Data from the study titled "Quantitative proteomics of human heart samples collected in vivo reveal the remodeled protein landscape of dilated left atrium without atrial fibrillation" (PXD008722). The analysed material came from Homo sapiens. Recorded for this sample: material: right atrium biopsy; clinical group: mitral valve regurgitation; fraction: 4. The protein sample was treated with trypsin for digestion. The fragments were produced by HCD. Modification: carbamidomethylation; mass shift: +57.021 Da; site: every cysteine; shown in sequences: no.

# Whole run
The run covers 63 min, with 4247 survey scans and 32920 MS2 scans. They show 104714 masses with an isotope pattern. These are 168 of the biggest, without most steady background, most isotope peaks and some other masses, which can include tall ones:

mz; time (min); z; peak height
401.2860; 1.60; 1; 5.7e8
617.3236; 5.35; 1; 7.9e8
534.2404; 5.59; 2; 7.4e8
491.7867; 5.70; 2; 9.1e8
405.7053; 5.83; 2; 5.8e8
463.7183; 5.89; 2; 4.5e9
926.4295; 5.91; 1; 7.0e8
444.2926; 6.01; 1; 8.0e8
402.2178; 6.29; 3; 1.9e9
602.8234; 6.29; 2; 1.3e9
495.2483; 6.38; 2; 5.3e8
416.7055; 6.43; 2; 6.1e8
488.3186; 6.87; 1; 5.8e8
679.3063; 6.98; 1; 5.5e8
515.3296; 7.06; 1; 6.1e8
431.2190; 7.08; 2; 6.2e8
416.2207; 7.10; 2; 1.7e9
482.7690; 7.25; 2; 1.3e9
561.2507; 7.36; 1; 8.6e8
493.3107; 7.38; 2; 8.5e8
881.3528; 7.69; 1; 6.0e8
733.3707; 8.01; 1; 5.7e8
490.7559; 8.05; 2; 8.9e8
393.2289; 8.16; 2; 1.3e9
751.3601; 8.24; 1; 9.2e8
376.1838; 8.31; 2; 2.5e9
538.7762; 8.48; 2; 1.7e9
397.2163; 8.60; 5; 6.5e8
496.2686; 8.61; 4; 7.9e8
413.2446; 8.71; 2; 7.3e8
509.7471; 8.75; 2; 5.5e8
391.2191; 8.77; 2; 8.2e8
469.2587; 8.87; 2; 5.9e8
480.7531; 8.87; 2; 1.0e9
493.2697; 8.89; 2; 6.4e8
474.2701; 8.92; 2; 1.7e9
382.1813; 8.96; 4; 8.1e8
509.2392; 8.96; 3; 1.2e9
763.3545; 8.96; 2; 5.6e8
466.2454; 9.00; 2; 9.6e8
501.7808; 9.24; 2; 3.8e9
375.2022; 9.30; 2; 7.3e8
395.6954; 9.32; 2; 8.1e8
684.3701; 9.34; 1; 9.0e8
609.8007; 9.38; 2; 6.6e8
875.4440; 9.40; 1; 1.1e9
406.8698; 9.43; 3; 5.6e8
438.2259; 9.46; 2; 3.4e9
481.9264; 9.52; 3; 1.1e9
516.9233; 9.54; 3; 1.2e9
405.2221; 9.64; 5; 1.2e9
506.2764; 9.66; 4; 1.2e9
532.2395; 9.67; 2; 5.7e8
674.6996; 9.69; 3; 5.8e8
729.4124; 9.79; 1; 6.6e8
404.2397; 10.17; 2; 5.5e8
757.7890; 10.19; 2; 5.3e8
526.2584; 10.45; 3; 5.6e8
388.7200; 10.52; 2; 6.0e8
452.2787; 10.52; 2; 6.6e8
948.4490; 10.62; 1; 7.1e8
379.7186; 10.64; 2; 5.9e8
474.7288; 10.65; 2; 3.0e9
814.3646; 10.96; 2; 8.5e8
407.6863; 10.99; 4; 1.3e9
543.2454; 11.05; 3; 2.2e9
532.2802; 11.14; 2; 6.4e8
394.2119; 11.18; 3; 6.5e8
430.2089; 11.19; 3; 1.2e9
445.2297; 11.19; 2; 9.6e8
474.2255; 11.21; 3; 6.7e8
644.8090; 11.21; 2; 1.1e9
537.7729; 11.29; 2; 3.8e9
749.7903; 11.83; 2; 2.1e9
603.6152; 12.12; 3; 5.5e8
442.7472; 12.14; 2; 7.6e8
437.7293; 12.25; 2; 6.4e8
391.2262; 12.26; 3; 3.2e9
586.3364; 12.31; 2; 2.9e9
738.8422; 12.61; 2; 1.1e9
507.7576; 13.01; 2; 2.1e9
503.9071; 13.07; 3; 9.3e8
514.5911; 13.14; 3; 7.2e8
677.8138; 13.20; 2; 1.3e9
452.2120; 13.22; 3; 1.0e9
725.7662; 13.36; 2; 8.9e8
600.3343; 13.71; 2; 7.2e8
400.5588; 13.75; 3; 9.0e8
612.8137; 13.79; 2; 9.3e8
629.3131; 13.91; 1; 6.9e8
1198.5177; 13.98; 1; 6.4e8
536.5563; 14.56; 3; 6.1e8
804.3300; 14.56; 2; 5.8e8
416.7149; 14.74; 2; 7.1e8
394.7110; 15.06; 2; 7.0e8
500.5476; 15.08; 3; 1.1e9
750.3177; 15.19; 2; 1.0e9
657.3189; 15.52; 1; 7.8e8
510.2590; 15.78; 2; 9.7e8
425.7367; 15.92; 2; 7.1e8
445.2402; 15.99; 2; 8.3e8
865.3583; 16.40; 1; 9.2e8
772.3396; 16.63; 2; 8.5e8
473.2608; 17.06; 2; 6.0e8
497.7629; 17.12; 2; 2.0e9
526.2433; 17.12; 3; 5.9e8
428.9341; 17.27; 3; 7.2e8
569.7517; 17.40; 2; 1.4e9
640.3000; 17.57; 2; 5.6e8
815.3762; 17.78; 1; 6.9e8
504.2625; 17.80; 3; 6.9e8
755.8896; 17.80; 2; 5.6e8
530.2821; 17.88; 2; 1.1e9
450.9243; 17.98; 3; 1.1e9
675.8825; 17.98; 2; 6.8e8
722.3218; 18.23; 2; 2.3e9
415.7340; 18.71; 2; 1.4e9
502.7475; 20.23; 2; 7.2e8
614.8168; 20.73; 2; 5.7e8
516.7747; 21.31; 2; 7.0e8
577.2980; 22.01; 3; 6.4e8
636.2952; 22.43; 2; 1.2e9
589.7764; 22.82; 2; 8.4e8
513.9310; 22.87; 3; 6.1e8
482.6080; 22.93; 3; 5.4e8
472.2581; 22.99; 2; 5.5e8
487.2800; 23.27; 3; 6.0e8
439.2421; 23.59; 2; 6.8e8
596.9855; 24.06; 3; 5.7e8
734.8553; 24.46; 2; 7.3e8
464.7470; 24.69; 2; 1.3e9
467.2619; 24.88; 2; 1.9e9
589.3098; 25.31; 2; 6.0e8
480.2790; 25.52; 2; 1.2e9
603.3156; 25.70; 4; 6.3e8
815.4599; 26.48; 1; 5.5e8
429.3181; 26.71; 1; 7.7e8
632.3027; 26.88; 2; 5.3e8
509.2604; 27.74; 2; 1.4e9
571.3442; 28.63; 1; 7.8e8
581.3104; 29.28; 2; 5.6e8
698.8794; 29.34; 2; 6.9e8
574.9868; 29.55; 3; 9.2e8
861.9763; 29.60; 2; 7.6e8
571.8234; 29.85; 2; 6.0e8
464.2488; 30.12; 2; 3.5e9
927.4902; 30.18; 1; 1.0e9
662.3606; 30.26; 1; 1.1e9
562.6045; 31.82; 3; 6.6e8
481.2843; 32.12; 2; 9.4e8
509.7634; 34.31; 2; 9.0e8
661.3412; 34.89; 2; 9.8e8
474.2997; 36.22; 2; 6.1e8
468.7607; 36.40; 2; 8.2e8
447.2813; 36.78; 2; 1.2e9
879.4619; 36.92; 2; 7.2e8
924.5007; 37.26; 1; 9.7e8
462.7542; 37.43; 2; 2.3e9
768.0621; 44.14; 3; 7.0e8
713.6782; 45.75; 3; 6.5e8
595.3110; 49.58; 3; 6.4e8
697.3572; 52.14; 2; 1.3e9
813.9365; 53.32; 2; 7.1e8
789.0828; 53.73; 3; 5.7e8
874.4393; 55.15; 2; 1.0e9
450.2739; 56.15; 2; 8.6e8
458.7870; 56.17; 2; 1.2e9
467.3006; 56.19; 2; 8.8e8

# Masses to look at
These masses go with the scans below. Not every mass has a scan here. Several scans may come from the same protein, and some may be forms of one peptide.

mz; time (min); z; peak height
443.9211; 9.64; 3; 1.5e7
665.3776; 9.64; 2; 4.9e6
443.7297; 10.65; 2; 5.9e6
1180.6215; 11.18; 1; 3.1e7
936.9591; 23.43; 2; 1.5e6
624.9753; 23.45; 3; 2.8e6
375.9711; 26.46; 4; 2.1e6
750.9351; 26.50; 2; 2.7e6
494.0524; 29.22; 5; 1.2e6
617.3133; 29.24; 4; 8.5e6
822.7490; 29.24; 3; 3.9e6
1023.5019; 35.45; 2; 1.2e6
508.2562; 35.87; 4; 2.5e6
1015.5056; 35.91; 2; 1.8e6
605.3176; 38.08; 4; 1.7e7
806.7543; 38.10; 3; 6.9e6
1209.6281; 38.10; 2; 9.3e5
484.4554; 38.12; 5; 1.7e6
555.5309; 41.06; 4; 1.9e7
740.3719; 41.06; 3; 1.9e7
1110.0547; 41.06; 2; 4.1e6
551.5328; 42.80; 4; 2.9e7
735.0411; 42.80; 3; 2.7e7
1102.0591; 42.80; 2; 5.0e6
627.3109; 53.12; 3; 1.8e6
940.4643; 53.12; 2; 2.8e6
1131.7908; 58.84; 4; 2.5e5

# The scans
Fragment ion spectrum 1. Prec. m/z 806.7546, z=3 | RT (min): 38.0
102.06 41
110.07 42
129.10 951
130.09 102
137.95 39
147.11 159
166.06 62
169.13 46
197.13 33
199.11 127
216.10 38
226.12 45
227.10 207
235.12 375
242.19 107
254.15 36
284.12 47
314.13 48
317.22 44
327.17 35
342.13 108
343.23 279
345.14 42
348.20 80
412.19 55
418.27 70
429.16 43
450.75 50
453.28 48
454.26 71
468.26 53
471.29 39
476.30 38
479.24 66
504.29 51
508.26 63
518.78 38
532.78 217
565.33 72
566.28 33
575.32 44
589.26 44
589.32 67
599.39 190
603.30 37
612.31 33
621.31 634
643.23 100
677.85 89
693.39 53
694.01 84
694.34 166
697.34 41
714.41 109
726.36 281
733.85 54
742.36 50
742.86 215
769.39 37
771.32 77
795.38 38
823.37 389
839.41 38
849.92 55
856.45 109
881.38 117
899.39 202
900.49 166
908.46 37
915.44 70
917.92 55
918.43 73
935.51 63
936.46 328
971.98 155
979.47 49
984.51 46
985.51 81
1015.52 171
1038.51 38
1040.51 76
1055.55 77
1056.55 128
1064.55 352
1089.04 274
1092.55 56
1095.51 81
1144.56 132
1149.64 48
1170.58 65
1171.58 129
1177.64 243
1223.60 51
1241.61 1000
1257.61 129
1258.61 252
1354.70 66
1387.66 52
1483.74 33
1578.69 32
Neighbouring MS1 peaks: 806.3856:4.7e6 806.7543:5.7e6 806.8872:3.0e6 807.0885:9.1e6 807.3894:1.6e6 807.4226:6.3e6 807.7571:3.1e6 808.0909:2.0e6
Hits:
  IKPHLMSQELPEDWDKQPVK [0.99]
Protein: Protein disulfide-isomerase (P4HB, P07237)
Interpreted peaks: imm E 102.06, imm H 110.07, y(1)-H2O 129.10, y(1)-NH3 130.09, y(1) 147.11, int(PV-CO) 169.13, int(PV) 197.13, int(PE-CO) 199.11, int(SQ) 216.10, int(PE) 227.10, int(PH) 235.12, b(2) 242.19, int(PED) 342.13, y(3) 343.23, int(SQE) 345.14, int(PHL) 348.20, y(7)(2+) 450.75, y(4)-H2O 453.28, y(4)-NH3 454.26, b(8)(2+) 468.26, y(4) 471.29, b(4) 476.30, int(PHLM) 479.24, y(8)(2+) 508.26, b(9)(2+) 532.78, b(10)(2+) 589.32, y(5) 599.39, y(10)-H2O(2+) 612.31, y(10)(2+) 621.31, int(PEDWD) 643.23, y(11)(2+) 677.85, y(17)(3+) 694.01, int(PHLMSQ) 694.34, y(6) 714.41, y(18)(3+) 726.36, y(14)(2+) 849.92, y(7) 900.49, y(15)(2+) 915.44, b(8) 935.51, y(16)(2+) 971.98, y(8) 1015.52, b(17)(2+) 1038.51, y(17)(2+) 1040.51, b(9) 1064.55, y(18)(2+) 1089.04, y(9) 1144.56, a(10) 1149.64, b(10) 1177.64, y(10)-H2O 1223.60, y(10) 1241.61, y(11) 1354.70, y(12) 1483.74
Likely interfering peptide: AGPESDAQYQFTGIK (2+), giving b(3) 226.12, y(3) 317.22, y(4) 418.27, y(5) 565.33, y(6) 693.39, y(7) 856.45, y(8) 984.51, y(9) 1055.55, y(10) 1170.58, y(11) 1257.61

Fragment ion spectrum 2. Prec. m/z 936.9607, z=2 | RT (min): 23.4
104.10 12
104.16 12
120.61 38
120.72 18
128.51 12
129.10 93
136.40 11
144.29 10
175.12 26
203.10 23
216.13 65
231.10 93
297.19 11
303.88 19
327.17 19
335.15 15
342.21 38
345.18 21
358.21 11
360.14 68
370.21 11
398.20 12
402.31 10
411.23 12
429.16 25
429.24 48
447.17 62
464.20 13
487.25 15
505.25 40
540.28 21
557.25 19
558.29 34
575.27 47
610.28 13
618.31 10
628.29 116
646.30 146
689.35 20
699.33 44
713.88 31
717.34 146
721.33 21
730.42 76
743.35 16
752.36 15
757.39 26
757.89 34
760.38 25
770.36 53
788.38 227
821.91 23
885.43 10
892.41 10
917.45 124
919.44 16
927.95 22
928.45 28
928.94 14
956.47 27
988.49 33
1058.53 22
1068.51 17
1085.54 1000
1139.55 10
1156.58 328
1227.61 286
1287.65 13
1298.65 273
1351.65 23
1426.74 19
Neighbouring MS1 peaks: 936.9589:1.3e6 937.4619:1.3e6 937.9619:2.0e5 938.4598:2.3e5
Hits:
  TEESKAAAPAPVSEAVCR [0.99]
Protein: Calpastatin (CAST, P20810)
Interpreted peaks: y(1) 175.12, a(2) 203.10, int(SK) 216.13, b(2) 231.10, int(ESK-H2O) 327.17, y(2) 335.15, int(KAAA) 342.21, int(ESK) 345.18, int(SKAA) 358.21, b(3) 360.14, b(4)-H2O 429.16, b(4) 447.17, y(4) 505.25, b(5)-H2O 557.25, b(5) 575.27, a(6) 618.31, b(6)-H2O 628.29, b(6) 646.30, a(7) 689.35, b(7)-H2O 699.33, y(14)(2+) 713.88, b(7) 717.34, y(6) 721.33, y(15)(2+) 757.39, y(15)(2+) iso1 757.89, a(8) 760.38, b(8)-H2O 770.36, b(8) 788.38, y(16)(2+) 821.91, b(9) 885.43, y(8) 917.45, prec-H2O(2+) 927.95, prec-H2O(2+) iso1 928.45, b(10) 956.47, y(9) 988.49, y(10)-NH3 1068.51, y(10) 1085.54, y(11)-NH3 1139.55, y(11) 1156.58, y(12) 1227.61, y(13) 1298.65, y(14) 1426.74

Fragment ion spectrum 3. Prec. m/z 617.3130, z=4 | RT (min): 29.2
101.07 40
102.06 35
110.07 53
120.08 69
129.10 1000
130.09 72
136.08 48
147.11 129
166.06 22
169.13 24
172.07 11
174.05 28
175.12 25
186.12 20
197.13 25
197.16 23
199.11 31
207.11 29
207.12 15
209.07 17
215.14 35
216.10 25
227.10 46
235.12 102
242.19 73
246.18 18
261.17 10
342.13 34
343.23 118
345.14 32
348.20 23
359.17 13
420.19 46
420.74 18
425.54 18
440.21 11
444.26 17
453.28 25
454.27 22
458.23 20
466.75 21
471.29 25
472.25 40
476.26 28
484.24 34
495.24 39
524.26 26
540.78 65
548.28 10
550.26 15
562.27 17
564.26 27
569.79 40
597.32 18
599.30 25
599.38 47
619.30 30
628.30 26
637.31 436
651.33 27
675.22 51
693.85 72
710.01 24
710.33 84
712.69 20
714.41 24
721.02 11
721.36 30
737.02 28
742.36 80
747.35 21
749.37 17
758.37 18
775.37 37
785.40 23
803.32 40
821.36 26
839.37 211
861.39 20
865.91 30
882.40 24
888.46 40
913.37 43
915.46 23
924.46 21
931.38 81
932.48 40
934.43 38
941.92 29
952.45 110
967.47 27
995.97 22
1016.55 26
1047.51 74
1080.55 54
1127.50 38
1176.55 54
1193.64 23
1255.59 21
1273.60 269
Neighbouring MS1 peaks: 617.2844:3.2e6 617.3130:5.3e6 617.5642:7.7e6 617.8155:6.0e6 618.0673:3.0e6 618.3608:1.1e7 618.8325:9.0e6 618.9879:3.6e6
Relative to scan 1, this peptide measures about 47.98 Da heavier. The peaks in common include scan 1's b(2), y(1), y(3), y(4), y(5) and y(6). Shifted by that mass, divided by the ion's charge: scan 1's y(16)(2+) to 995.97, y(17)(3+) to 710.01, y(18)(3+) to 742.36.
Hits:
  IKPHLM(ox)SQELPEDW(diox)DKQPVK [0.90]
Protein: Protein disulfide-isomerase (P4HB, P07237)
Interpreted peaks: imm Q 101.07, imm E 102.06, imm H 110.07, y(1)-H2O 129.10, y(1)-NH3 130.09, y(1) 147.11, b(2) 242.19, y(2) 246.18, int(PED) 342.13, y(3) 343.23, int(SQE) 345.14, int(PHL) 348.20, y(4)-H2O 453.28, y(4)-NH3 454.27, y(7)-NH3(2+) 458.23, y(7)(2+) 466.75, y(4) 471.29, b(8)(2+) 476.26, int(PHLM(ox)) 495.24, y(8)(2+) 524.26, b(9)(2+) 540.78, b(10)(2+) 597.32, y(5) 599.38, y(10)-H2O(2+) 628.30, y(10)(2+) 637.31, int(PEDW(diox)D) 675.22, y(11)(2+) 693.85, y(17)(3+) 710.01, int(PHLM(ox)SQ) 710.33, y(6) 714.41, y(18)(3+) 742.36, y(12)-H2O(2+) 749.37, y(12)(2+) 758.37, int(PEDW(diox)DK) 803.32, y(14)(2+) 865.91, y(7)-NH3 915.46, y(7) 932.48, b(15)(2+) 934.43, y(16)(2+) 995.97, b(9)-CH4SO 1016.55, y(8) 1047.51, b(9) 1080.55, y(9) 1176.55, b(10) 1193.64, y(10)-H2O 1255.59, y(10) 1273.60

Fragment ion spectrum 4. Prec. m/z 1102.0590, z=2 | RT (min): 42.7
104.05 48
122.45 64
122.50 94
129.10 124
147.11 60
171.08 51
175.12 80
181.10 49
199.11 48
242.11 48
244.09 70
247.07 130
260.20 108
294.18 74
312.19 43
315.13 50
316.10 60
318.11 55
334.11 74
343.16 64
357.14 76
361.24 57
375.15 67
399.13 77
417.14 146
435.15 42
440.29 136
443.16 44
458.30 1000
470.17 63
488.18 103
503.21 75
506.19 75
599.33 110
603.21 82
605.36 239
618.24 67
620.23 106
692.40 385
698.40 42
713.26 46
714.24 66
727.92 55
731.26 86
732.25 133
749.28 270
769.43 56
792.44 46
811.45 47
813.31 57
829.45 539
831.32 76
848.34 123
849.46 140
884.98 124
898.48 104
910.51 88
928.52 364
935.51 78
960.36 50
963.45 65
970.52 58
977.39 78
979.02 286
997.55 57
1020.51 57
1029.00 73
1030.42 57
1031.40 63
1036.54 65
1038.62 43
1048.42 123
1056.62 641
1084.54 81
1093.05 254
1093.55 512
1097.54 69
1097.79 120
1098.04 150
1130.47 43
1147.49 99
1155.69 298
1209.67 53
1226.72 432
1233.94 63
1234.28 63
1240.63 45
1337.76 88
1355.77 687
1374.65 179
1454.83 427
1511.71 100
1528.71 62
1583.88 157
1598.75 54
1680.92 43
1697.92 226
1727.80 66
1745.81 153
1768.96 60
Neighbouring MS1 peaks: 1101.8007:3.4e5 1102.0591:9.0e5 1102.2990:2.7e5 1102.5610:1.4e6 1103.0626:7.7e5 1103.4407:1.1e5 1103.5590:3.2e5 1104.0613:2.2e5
Hits:
  MDSTANEVEAVKVHSFPTLK [0.99]
Protein: Protein disulfide-isomerase (P4HB, P07237)
Interpreted peaks: imm M 104.05, y(1)-H2O 129.10, y(1) 147.11, int(PT-H2O) 181.10, int(PT) 199.11, int(NE) 244.09, b(2) 247.07, y(2) 260.20, int(PTL-H2O) 294.18, int(PTL) 312.19, int(ANE) 315.13, b(3)-H2O 316.10, b(3) 334.11, int(NEV) 343.16, y(3) 361.24, int(DSTA) 375.15, b(4)-H2O 417.14, b(4) 435.15, y(4)-H2O 440.29, y(4) 458.30, b(5)-H2O 488.18, b(5) 506.19, b(6)-NH3 603.21, y(5) 605.36, b(6) 620.23, y(6) 692.40, y(13)(2+) 727.92, b(7)-H2O 731.26, b(7)-NH3 732.25, b(7) 749.28, y(14)(2+) 792.44, y(7)-H2O 811.45, y(7) 829.45, b(8)-NH3 831.32, b(8) 848.34, y(15)(2+) 849.46, y(16)(2+) 884.98, y(8)-H2O 910.51, y(8) 928.52, y(17)(2+) 935.51, b(9)-NH3 960.36, b(18)-H2O(2+) 963.45, b(9) 977.39, y(18)(2+) 979.02, b(19)(2+) 1029.00, b(10)-H2O 1030.42, b(10)-NH3 1031.40, y(19)(2+) 1036.54, b(10) 1048.42, y(9) 1056.62, prec-H2O(2+) 1093.05, prec-NH3(2+) 1093.55, b(11)-NH3 1130.47, b(11) 1147.49, y(10) 1155.69, y(11) 1226.72, y(12)-H2O 1337.76, y(12) 1355.77, b(13) 1374.65, y(13) 1454.83, b(14) 1511.71, y(14) 1583.88, b(15) 1598.75, y(15) 1697.92, b(16)-H2O 1727.80, b(16) 1745.81, y(16) 1768.96

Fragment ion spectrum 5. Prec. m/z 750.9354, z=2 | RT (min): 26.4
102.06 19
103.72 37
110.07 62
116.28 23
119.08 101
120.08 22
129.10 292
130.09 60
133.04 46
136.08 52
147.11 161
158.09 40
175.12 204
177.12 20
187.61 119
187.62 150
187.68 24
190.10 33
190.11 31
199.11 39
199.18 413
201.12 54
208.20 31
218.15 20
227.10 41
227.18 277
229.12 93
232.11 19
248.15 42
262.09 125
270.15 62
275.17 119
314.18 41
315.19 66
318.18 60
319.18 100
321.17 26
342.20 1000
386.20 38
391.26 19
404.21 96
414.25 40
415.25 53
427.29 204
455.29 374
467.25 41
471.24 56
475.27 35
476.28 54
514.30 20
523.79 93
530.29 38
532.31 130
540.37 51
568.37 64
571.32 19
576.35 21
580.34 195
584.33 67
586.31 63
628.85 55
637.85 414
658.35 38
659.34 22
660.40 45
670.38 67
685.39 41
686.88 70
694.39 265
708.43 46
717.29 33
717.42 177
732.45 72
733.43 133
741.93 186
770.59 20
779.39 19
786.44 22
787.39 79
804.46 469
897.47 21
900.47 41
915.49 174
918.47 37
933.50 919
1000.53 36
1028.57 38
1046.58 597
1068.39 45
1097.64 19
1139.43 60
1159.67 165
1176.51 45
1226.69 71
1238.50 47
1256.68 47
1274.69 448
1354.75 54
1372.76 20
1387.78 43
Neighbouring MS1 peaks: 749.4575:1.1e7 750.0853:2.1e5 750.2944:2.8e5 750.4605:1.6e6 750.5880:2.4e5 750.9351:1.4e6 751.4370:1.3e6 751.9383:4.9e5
Hits:
  ILDLIESGKKEGAK [0.99]
Protein: Aldehyde dehydrogenase 1A1 (ALDH1A1, P00352)
Interpreted peaks: imm E 102.06, y(1)-H2O 129.10, y(1)-NH3 130.09, y(1) 147.11, a(2) 199.18, y(2)-NH3 201.12, y(2) 218.15, b(2) 227.18, int(LD) 229.12, y(3) 275.17, b(3) 342.20, y(4)-H2O 386.20, y(4) 404.21, a(4) 427.29, b(4) 455.29, y(9)(2+) 467.25, int(DLIE) 471.24, b(9)-H2O(2+) 476.28, y(5)-H2O 514.30, y(10)(2+) 523.79, y(5) 532.31, a(5) 540.37, b(5) 568.37, y(11)(2+) 580.34, y(12)-H2O(2+) 628.85, y(12)(2+) 637.85, y(6) 660.40, y(13)-H2O(2+) 685.39, y(13)(2+) 694.39, y(7) 717.42, prec-H2O(2+) 741.93, y(8)-H2O 786.44, y(8) 804.46, y(9)-H2O 915.49, y(9) 933.50, y(10)-H2O 1028.57, y(10) 1046.58, b(10) 1097.64, y(11) 1159.67, b(11) 1226.69, y(12)-H2O 1256.68, y(12) 1274.69, b(13) 1354.75, y(13) 1387.78

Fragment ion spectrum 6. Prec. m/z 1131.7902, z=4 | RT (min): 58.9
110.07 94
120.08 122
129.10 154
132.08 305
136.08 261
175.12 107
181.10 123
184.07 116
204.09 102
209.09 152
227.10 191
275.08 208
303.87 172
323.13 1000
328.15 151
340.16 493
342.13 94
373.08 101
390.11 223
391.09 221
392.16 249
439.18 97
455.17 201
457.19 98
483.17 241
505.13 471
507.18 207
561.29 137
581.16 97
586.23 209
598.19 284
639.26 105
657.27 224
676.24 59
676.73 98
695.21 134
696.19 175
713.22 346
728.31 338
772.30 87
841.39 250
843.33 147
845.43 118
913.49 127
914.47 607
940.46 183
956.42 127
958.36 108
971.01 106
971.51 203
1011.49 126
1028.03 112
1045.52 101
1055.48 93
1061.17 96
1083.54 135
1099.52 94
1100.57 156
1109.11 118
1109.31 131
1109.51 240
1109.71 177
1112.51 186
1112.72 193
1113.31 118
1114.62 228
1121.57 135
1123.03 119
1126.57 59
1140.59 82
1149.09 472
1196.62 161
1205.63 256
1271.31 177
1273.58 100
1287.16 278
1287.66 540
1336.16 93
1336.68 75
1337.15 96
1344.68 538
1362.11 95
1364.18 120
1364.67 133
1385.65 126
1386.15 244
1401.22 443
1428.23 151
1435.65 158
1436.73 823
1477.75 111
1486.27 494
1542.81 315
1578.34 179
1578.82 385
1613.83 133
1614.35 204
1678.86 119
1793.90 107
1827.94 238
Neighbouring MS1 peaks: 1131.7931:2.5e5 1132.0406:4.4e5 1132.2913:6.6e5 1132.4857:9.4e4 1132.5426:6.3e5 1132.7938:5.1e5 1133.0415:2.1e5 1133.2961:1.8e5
Hits:
  (pyro)-QPNCDDPETEEAALVAIDYINQNLPWGYKHTLNQIDEVK [0.99]
Protein: Alpha-2-HS-glycoprotein (AHSG, P02765)
Interpreted peaks: imm H 110.07, y(1)-H2O 129.10, imm Y 136.08, a(2) 181.10, b(2) 209.09, int(PE) 227.10, int(NC) 275.08, b(3) 323.13, int(PET) 328.15, int(DPE) 342.13, int(NCD) 390.11, int(CDD) 391.09, a(4) 455.17, int(PETE) 457.19, b(4) 483.17, int(NCDD) 505.13, b(5)-NH3 581.16, int(PETEE) 586.23, b(5) 598.19, int(PETEEA) 657.27, b(6)-H2O 695.21, b(6)-NH3 696.19, b(6) 713.22, y(7) 845.43, y(15)(2+) 914.47, y(16)(2+) 971.01, y(16)(2+) iso1 971.51, y(17)(2+) 1028.03, y(18)-NH3(2+) 1083.54, y(19)-NH3(2+) 1140.59, y(19)(2+) 1149.09, y(10) 1196.62, y(20)(2+) 1205.63, y(33)(3+) 1271.31, y(21)(2+) 1287.16, y(21)(2+) iso1 1287.66, y(22)-NH3(2+) 1336.16, y(22)(2+) 1344.68, y(23)(2+) 1401.22, y(24)-NH3(2+) 1428.23, y(24)(2+) 1436.73, y(25)-NH3(2+) 1477.75, y(25)(2+) 1486.27, y(26)(2+) 1542.81, y(27)(2+) 1578.34, y(28)(2+) 1613.83, y(15) 1827.94

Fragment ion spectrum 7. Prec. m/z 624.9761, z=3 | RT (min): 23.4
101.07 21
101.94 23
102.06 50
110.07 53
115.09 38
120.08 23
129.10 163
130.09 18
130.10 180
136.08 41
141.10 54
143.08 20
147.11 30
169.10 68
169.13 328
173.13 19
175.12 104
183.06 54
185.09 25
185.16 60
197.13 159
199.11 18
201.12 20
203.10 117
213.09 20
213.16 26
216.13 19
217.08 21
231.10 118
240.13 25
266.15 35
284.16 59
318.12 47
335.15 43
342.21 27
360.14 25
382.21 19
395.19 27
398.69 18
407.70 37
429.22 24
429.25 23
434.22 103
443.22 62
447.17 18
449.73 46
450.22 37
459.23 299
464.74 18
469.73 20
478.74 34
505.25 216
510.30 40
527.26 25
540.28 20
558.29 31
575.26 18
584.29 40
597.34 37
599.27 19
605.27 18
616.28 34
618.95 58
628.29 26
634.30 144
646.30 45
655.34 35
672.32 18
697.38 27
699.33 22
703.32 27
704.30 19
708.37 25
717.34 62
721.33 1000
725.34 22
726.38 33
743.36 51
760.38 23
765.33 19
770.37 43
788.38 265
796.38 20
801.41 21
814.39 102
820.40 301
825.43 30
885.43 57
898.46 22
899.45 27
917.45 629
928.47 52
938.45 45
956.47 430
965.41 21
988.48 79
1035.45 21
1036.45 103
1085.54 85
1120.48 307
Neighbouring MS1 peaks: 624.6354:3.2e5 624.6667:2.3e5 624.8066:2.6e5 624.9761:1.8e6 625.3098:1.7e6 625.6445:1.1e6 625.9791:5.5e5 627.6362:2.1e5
The same neutral mass as scan 2, in a different charge state and at about the same time. Shared peaks include scan 2's b(10), y(1), y(2), y(4), y(6), y(8), y(9) and y(10).
Hits:
  TEESKAAAPAPVSEAVCR [0.99]
Protein: Calpastatin (CAST, P20810)
Interpreted peaks: imm E 102.06, int(AA-CO) 115.09, int(AP-CO) 141.10, int(AA) 143.08, int(AP) 169.10, int(PV-CO) 169.13, y(1) 175.12, int(PV) 197.13, a(2) 203.10, b(2)-H2O 213.09, int(SK) 216.13, int(ES) 217.08, b(2) 231.10, int(AAP) 240.13, int(PAP) 266.15, int(PVS) 284.16, y(2)-NH3 318.12, y(2) 335.15, int(KAAA) 342.21, b(3) 360.14, y(3) 434.22, b(9)(2+) 443.22, b(4) 447.17, y(8)-H2O(2+) 450.22, y(8)(2+) 459.23, b(10)-H2O(2+) 469.73, b(10)(2+) 478.74, y(4) 505.25, b(11)(2+) 527.26, b(5) 575.26, y(5)-H2O 616.28, b(6)-H2O 628.29, y(5) 634.30, b(6) 646.30, b(7)-H2O 699.33, y(6)-H2O 703.32, y(6)-NH3 704.30, b(7) 717.34, y(6) 721.33, a(8) 760.38, b(8)-H2O 770.37, b(8) 788.38, y(7) 820.40, b(9) 885.43, y(8)-H2O 899.45, y(8) 917.45, a(10) 928.47, b(10)-H2O 938.45, b(10) 956.47, y(9) 988.48, y(10) 1085.54

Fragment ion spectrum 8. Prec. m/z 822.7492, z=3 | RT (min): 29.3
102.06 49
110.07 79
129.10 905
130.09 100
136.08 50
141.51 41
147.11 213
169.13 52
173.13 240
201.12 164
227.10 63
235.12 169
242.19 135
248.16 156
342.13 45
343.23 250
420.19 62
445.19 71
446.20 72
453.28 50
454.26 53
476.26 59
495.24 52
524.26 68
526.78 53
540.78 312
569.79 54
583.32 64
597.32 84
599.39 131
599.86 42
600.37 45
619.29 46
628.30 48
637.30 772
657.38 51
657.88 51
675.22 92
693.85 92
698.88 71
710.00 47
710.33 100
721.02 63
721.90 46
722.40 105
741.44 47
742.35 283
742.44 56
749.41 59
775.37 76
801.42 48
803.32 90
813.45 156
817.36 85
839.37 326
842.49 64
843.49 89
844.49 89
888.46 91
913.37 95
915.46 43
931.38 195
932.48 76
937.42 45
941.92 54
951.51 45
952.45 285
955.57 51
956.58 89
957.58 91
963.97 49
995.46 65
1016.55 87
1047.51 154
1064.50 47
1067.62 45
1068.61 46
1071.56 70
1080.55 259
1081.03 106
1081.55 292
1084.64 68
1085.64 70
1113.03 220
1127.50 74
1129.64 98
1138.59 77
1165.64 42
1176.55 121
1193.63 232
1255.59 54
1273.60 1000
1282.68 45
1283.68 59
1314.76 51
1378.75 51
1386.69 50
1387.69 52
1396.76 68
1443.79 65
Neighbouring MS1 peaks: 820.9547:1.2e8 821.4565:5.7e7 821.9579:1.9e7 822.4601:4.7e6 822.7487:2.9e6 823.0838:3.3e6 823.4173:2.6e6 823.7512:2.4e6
The same neutral mass as scan 3, at another charge and at about the same time. Shared peaks include that scan's y(8), y(8)(2+), y(9), y(10), y(10)(2+), y(11)(2+), y(17)(3+) and y(18)(3+).
Hits:
  IKPHLM(ox)SQELPEDW(diox)DKQPVK [0.85]
  something else [0.15]
Protein: Protein disulfide-isomerase (P4HB, P07237)
Interpreted peaks: imm E 102.06, imm H 110.07, y(1)-H2O 129.10, y(1)-NH3 130.09, y(1) 147.11, b(2) 242.19, int(PED) 342.13, y(3) 343.23, y(4)-H2O 453.28, y(4)-NH3 454.26, b(8)(2+) 476.26, int(PHLM(ox)) 495.24, y(8)(2+) 524.26, b(9)(2+) 540.78, b(10)(2+) 597.32, y(5) 599.39, y(10)-H2O(2+) 628.30, y(10)(2+) 637.30, int(PEDW(diox)D) 675.22, y(11)(2+) 693.85, y(17)(3+) 710.00, int(PHLM(ox)SQ) 710.33, y(18)(3+) 742.35, prec-CH4SO(3+) 801.42, int(PEDW(diox)DK) 803.32, y(7)-NH3 915.46, y(7) 932.48, b(8) 951.51, b(9)-CH4SO 1016.55, y(8) 1047.51, y(17)(2+) 1064.50, b(9) 1080.55, y(18)-CH4SO(2+) 1081.03, b(9) iso1 1081.55, y(18)(2+) 1113.03, b(10)-CH4SO 1129.64, a(10) 1165.64, y(9) 1176.55, b(10) 1193.63, y(10)-H2O 1255.59, y(10) 1273.60, y(11) 1386.69, y(11) iso1 1387.69

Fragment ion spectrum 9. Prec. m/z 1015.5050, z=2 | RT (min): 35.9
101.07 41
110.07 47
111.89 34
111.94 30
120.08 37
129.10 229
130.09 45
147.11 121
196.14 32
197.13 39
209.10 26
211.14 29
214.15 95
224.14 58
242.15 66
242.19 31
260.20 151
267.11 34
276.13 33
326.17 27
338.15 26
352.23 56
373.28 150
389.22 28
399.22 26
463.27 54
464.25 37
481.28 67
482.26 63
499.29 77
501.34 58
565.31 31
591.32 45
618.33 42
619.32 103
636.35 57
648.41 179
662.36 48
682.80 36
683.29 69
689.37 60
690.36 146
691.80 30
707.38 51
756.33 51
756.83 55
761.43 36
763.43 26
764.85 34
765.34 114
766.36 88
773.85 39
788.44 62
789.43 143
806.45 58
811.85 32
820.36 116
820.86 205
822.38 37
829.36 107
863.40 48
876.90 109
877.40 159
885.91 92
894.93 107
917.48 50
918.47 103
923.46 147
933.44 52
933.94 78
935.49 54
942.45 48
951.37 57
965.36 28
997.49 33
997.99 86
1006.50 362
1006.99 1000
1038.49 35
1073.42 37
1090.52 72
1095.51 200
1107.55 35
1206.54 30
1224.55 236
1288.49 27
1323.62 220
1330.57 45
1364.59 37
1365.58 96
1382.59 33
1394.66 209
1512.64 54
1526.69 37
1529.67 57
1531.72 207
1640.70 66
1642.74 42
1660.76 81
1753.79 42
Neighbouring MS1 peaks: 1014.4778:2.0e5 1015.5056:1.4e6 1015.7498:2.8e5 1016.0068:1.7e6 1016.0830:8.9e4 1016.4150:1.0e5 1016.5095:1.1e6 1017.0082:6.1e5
Hits:
  QLKEHAVEGDCDFQLLK [0.99]
Protein: Alpha-2-HS-glycoprotein (AHSG, P02765)
Interpreted peaks: a(1) 101.07, imm H 110.07, imm F 120.08, y(1)-H2O 129.10, y(1)-NH3 130.09, y(1) 147.11, int(HA) 209.10, a(2) 214.15, b(2)-H2O 224.14, b(2) 242.15, y(2)-H2O 242.19, y(2) 260.20, int(EH) 267.11, int(FQ) 276.13, int(EHA) 338.15, b(3)-H2O 352.23, y(3) 373.28, int(FQL) 389.22, b(4)-H2O 481.28, b(4)-NH3 482.26, b(4) 499.29, y(4) 501.34, b(5)-H2O 618.33, b(5)-NH3 619.32, b(5) 636.35, y(5) 648.41, b(12)-H2O(2+) 682.80, b(12)-NH3(2+) 683.29, b(6)-H2O 689.37, b(6)-NH3 690.36, b(12)(2+) 691.80, b(6) 707.38, b(13)-H2O(2+) 756.33, b(13)-NH3(2+) 756.83, y(6) 763.43, b(13)(2+) 765.34, y(13)(2+) 766.36, b(7)-H2O 788.44, b(7)-NH3 789.43, b(7) 806.45, b(14)-H2O(2+) 820.36, b(14)-NH3(2+) 820.86, b(14)(2+) 829.36, b(15)-H2O(2+) 876.90, b(15)-NH3(2+) 877.40, b(15)(2+) 885.91, y(15)(2+) 894.93, b(8)-H2O 917.48, b(8)-NH3 918.47, y(7) 923.46, b(16)-H2O(2+) 933.44, b(16)-NH3(2+) 933.94, b(8) 935.49, b(16)(2+) 942.45, prec-H2O(2+) 1006.50, prec-NH3(2+) 1006.99, y(8) 1038.49, b(10)-NH3 1090.52, y(9) 1095.51, b(10) 1107.55, y(10)-H2O 1206.54, y(10) 1224.55, y(11) 1323.62, b(12)-H2O 1364.59, b(12)-NH3 1365.58, b(12) 1382.59, y(12) 1394.66, b(13)-NH3 1512.64, b(13) 1529.67, y(13) 1531.72, b(14)-NH3 1640.70, y(14)-H2O 1642.74, y(14) 1660.76, b(15)-NH3 1753.79

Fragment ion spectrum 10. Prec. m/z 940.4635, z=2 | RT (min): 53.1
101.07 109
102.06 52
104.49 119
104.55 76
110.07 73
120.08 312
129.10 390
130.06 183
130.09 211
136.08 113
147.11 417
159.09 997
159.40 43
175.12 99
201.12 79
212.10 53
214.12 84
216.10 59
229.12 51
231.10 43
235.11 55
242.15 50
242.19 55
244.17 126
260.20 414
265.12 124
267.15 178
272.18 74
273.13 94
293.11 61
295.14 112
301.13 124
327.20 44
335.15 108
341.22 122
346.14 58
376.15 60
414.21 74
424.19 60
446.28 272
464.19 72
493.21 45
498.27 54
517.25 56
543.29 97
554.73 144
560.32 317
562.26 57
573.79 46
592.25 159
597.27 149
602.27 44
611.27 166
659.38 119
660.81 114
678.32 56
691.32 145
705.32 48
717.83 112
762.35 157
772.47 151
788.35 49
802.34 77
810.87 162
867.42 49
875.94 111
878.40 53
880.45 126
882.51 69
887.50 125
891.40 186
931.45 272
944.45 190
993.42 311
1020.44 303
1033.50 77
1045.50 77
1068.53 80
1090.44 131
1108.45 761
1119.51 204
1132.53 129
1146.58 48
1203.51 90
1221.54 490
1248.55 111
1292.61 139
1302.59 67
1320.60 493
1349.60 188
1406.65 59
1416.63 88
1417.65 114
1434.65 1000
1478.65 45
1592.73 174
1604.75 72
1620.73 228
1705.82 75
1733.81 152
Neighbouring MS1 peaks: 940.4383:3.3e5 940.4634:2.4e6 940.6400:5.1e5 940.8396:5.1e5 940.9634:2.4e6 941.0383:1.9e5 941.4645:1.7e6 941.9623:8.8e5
Hits:
  EYTAGREADDIVNWLK [0.99]
Protein: Protein disulfide-isomerase (P4HB, P07237)
Interpreted peaks: a(1) 102.06, y(1)-H2O 129.10, y(1)-NH3 130.09, imm Y 136.08, y(1) 147.11, imm W 159.09, int(DI-CO) 201.12, int(VN) 214.12, int(DI) 229.12, y(2)-H2O 242.19, y(2) 260.20, a(2) 265.12, int(NW-CO) 273.13, b(2) 293.11, int(NW) 301.13, int(IVN) 327.20, b(3)-H2O 376.15, int(NWL) 414.21, y(3) 446.28, y(4)-NH3 543.29, b(10)(2+) 554.73, y(4) 560.32, b(11)-H2O(2+) 602.27, b(11)(2+) 611.27, y(5) 659.38, b(12)(2+) 660.81, b(6) 678.32, b(13)(2+) 717.83, y(6) 772.47, b(14)(2+) 810.87, y(15)(2+) 875.94, b(8) 878.40, y(7) 887.50, prec-H2O(2+) 931.45, b(9) 993.42, b(10)-H2O 1090.44, b(10) 1108.45, b(11)-H2O 1203.51, b(11) 1221.54, a(12) 1292.61, b(12)-H2O 1302.59, b(12) 1320.60, a(13) 1406.65, b(13)-H2O 1416.63, b(13) 1434.65, a(14) 1592.73, b(14) 1620.73, a(15) 1705.82, b(15) 1733.81

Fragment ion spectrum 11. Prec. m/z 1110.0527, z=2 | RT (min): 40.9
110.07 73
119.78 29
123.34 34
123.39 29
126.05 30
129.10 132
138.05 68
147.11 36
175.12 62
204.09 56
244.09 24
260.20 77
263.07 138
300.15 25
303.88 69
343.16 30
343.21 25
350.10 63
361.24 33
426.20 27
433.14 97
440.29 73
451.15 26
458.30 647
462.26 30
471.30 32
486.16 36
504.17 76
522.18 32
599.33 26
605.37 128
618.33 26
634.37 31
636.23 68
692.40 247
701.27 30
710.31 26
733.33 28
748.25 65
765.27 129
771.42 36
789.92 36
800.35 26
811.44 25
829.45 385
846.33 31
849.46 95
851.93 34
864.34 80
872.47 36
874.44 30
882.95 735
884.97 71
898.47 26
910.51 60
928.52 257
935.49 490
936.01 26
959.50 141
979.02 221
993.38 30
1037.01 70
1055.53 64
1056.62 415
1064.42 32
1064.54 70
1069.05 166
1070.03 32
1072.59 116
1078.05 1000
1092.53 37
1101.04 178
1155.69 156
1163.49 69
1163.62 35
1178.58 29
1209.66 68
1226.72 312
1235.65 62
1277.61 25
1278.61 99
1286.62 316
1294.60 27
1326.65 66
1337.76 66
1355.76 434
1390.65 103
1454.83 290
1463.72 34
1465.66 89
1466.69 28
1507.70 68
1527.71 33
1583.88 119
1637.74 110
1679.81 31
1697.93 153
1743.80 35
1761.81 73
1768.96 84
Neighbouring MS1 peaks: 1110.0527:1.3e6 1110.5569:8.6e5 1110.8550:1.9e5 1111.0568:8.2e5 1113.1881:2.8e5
Relative to scan 4, this peptide measures about 15.99 Da heavier. The peaks in common include that scan's y(11), y(12), y(13), y(14), y(15), y(15)(2+), y(16) and y(18)(2+). Shifted by that mass: that scan's b(2) to 263.07, b(3) to 350.10, b(4) to 451.15, b(5) to 522.18, b(6) to 636.23.
Hits:
  M(ox)DSTANEVEAVKVHSFPTLK [0.99]
Protein: Protein disulfide-isomerase (P4HB, P07237)
Interpreted peaks: imm H 110.07, y(1)-H2O 129.10, y(1) 147.11, int(NE) 244.09, y(2) 260.20, b(2) 263.07, int(VEA) 300.15, int(NEV) 343.16, b(3) 350.10, y(3) 361.24, b(4)-H2O 433.14, y(4)-H2O 440.29, b(4) 451.15, y(4) 458.30, b(5)-H2O 504.17, b(5) 522.18, y(5) 605.37, b(6) 636.23, y(6) 692.40, b(7)-CH4SO 701.27, b(7)-NH3 748.25, b(7) 765.27, y(7)-H2O 811.44, y(7) 829.45, b(8)-H2O 846.33, y(15)(2+) 849.46, b(8) 864.34, y(8)-H2O 910.51, y(8) 928.52, y(18)(2+) 979.02, b(9) 993.38, b(19)(2+) 1037.01, y(9) 1056.62, b(10) 1064.42, prec-CH4SO(2+) 1078.05, prec-H2O(2+) 1101.04, y(10) 1155.69, b(11) 1163.49, y(11) 1226.72, b(13)-CH4SO 1326.65, y(12)-H2O 1337.76, y(12) 1355.76, b(13) 1390.65, y(13) 1454.83, b(14) 1527.71, y(14) 1583.88, y(15) 1697.93, b(16)-H2O 1743.80, b(16) 1761.81, y(16) 1768.96

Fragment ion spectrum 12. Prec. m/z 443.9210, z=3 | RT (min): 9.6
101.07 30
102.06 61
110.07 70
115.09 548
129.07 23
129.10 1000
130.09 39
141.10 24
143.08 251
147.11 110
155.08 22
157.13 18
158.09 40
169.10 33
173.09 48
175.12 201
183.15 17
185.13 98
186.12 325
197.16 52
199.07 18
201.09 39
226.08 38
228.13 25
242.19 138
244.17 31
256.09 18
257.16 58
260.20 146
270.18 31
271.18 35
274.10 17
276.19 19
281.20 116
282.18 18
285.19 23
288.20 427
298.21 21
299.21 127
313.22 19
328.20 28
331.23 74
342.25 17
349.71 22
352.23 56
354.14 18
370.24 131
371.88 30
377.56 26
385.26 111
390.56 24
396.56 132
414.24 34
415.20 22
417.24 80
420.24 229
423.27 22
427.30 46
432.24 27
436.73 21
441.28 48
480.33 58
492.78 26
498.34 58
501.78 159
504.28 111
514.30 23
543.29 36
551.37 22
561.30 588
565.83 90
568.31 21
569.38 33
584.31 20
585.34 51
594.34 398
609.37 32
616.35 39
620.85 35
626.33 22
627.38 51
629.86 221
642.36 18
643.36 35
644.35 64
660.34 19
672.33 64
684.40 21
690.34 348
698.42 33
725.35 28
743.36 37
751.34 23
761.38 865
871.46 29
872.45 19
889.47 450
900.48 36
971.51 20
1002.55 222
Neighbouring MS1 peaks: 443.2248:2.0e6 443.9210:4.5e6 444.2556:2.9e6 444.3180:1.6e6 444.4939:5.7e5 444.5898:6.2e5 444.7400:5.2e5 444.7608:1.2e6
Hits:
  AAGKLKAEGSEIR [0.99]
Protein: Protein disulfide-isomerase (P4HB, P07237)
Interpreted peaks: int(AG-CO) 101.07, imm E 102.06, a(2) 115.09, int(AG) 129.07, b(2) 143.08, y(1)-NH3 158.09, int(AE-CO) 173.09, y(1) 175.12, int(GK) 186.12, int(AE) 201.09, int(KL) 242.19, int(EGS-H2O) 256.09, int(AGK) 257.16, y(2)-NH3 271.18, int(EGS) 274.10, b(6)-H2O(2+) 276.19, b(6)(2+) 285.19, y(2) 288.20, int(GKL) 299.21, int(LKA) 313.22, b(4) 328.20, int(AGKL) 370.24, y(10)(3+) 377.56, y(11)(3+) 396.56, y(3) 417.24, y(12)(3+) 420.24, b(5)-H2O 423.27, int(GKLK) 427.30, y(8)-NH3(2+) 436.73, b(5) 441.28, y(9)-H2O(2+) 492.78, y(9)(2+) 501.78, y(4) 504.28, y(5)-H2O 543.29, b(6)-H2O 551.37, y(5) 561.30, y(10)(2+) 565.83, b(6) 569.38, y(11)-H2O(2+) 585.34, y(11)(2+) 594.34, y(12)-H2O(2+) 620.85, y(12)(2+) 629.86, y(6)-H2O 672.33, y(6) 690.34, y(7)-H2O 743.36, y(7) 761.38, y(8)-H2O 871.46, y(8)-NH3 872.45, y(8) 889.47, y(9) 1002.55

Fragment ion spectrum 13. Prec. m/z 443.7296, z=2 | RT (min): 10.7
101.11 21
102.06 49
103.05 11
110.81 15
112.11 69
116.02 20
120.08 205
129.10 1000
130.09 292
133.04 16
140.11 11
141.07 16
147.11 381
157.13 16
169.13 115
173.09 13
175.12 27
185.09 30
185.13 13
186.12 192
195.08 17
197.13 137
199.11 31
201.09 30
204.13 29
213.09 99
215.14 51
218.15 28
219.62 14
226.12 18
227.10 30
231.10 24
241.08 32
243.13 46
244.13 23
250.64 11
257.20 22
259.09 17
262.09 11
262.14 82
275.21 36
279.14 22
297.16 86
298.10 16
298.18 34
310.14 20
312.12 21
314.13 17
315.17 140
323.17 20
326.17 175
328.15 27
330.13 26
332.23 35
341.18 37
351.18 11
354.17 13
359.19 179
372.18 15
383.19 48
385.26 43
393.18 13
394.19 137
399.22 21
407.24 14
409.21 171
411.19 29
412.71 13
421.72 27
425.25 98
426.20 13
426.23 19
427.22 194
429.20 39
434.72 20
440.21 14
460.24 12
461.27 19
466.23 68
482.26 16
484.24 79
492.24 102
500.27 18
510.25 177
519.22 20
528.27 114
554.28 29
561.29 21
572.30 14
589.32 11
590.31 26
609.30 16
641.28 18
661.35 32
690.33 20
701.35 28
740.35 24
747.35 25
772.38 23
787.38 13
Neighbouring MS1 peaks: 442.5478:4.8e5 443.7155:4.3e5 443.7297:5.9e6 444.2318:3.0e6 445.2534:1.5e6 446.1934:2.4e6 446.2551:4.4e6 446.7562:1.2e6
Hits:
  TLSEPPDK [0.90]
Protein: Zinc finger and BTB domain-containing protein 22 (ZBTB22, O15209)
Interpreted peaks: imm K 101.11, imm E 102.06, y(1)-H2O 129.10, y(1)-NH3 130.09, y(1) 147.11, b(2)-H2O 197.13, b(2) 215.14, y(4)-H2O(2+) 219.62, y(2)-H2O 244.13, y(2) 262.14, int(PPD) 310.14, int(SEP) 314.13, y(6)-NH3(2+) 328.15, y(3)-H2O 341.18, y(3) 359.19, int(SEPP) 411.19, int(LSEP) 427.22, prec-H2O(2+) 434.72, a(5) 500.27, b(5)-H2O 510.25, b(5) 528.27, b(7) 740.35

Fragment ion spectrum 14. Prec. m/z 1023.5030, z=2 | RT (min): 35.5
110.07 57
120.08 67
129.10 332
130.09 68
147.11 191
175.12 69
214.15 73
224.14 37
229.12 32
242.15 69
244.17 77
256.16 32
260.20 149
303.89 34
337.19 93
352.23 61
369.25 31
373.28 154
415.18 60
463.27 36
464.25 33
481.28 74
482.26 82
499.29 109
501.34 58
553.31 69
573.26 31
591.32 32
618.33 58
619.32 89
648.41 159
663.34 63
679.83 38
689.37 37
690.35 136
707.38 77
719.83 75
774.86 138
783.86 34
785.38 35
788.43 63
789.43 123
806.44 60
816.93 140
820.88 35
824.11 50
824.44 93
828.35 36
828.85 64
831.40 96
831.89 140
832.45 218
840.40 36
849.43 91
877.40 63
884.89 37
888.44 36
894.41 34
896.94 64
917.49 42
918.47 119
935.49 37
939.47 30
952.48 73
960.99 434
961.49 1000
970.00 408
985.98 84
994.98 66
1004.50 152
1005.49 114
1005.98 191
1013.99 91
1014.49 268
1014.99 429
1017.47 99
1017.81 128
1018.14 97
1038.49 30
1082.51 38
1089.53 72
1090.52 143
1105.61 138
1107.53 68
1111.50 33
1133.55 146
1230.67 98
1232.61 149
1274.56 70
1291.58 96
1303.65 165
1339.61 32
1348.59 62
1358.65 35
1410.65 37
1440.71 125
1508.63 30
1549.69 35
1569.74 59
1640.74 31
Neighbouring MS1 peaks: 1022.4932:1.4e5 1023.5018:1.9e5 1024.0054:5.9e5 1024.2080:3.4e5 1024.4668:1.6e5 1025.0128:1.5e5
Hits: no confident match

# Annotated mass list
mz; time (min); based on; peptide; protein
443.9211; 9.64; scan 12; AAGKLKAEGSEIR; P4HB
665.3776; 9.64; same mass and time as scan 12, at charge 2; AAGKLKAEGSEIR; P4HB
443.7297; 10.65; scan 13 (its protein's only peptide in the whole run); TLSEPPDK; ZBTB22 (rests on one peptide)
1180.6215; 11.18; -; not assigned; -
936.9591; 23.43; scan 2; TEESKAAAPAPVSEAVCR; CAST
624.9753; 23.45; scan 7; TEESKAAAPAPVSEAVCR; CAST
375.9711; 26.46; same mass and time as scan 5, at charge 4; ILDLIESGKKEGAK; ALDH1A1
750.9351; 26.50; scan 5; ILDLIESGKKEGAK; ALDH1A1
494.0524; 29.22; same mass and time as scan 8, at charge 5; IKPHLM(ox)SQELPEDW(diox)DKQPVK; P4HB
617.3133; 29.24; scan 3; IKPHLM(ox)SQELPEDW(diox)DKQPVK; P4HB
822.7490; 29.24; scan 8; IKPHLM(ox)SQELPEDW(diox)DKQPVK; P4HB
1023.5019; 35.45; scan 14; not assigned; -
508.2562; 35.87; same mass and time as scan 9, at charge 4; QLKEHAVEGDCDFQLLK; AHSG
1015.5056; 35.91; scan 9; QLKEHAVEGDCDFQLLK; AHSG
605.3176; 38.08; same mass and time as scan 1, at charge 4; IKPHLMSQELPEDWDKQPVK; P4HB
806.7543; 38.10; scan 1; IKPHLMSQELPEDWDKQPVK; P4HB
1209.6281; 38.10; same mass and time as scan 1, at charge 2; IKPHLMSQELPEDWDKQPVK; P4HB
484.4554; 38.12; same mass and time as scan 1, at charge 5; IKPHLMSQELPEDWDKQPVK; P4HB
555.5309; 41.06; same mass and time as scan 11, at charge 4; M(ox)DSTANEVEAVKVHSFPTLK; P4HB
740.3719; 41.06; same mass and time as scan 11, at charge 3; M(ox)DSTANEVEAVKVHSFPTLK; P4HB
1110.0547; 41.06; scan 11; M(ox)DSTANEVEAVKVHSFPTLK; P4HB
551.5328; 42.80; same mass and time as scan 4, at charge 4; MDSTANEVEAVKVHSFPTLK; P4HB
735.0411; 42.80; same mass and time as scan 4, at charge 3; MDSTANEVEAVKVHSFPTLK; P4HB
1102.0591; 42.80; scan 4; MDSTANEVEAVKVHSFPTLK; P4HB
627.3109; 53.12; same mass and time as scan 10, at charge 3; EYTAGREADDIVNWLK; P4HB
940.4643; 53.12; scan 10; EYTAGREADDIVNWLK; P4HB
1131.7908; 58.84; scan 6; (pyro)-QPNCDDPETEEAALVAIDYINQNLPWGYKHTLNQIDEVK; AHSG

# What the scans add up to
- Scans 1, 3, 4, 8, 10, 11 and 12: 4 peptides of Protein disulfide-isomerase (P4HB, P07237). These scans cover residues 66-78, 115-130, 351-370 and 425-444 of its 508 residues.
- Scans 6 and 9: 2 peptides of Alpha-2-HS-glycoprotein (AHSG, P02765). These scans cover residues 29-67 and 104-120 of its 367 residues.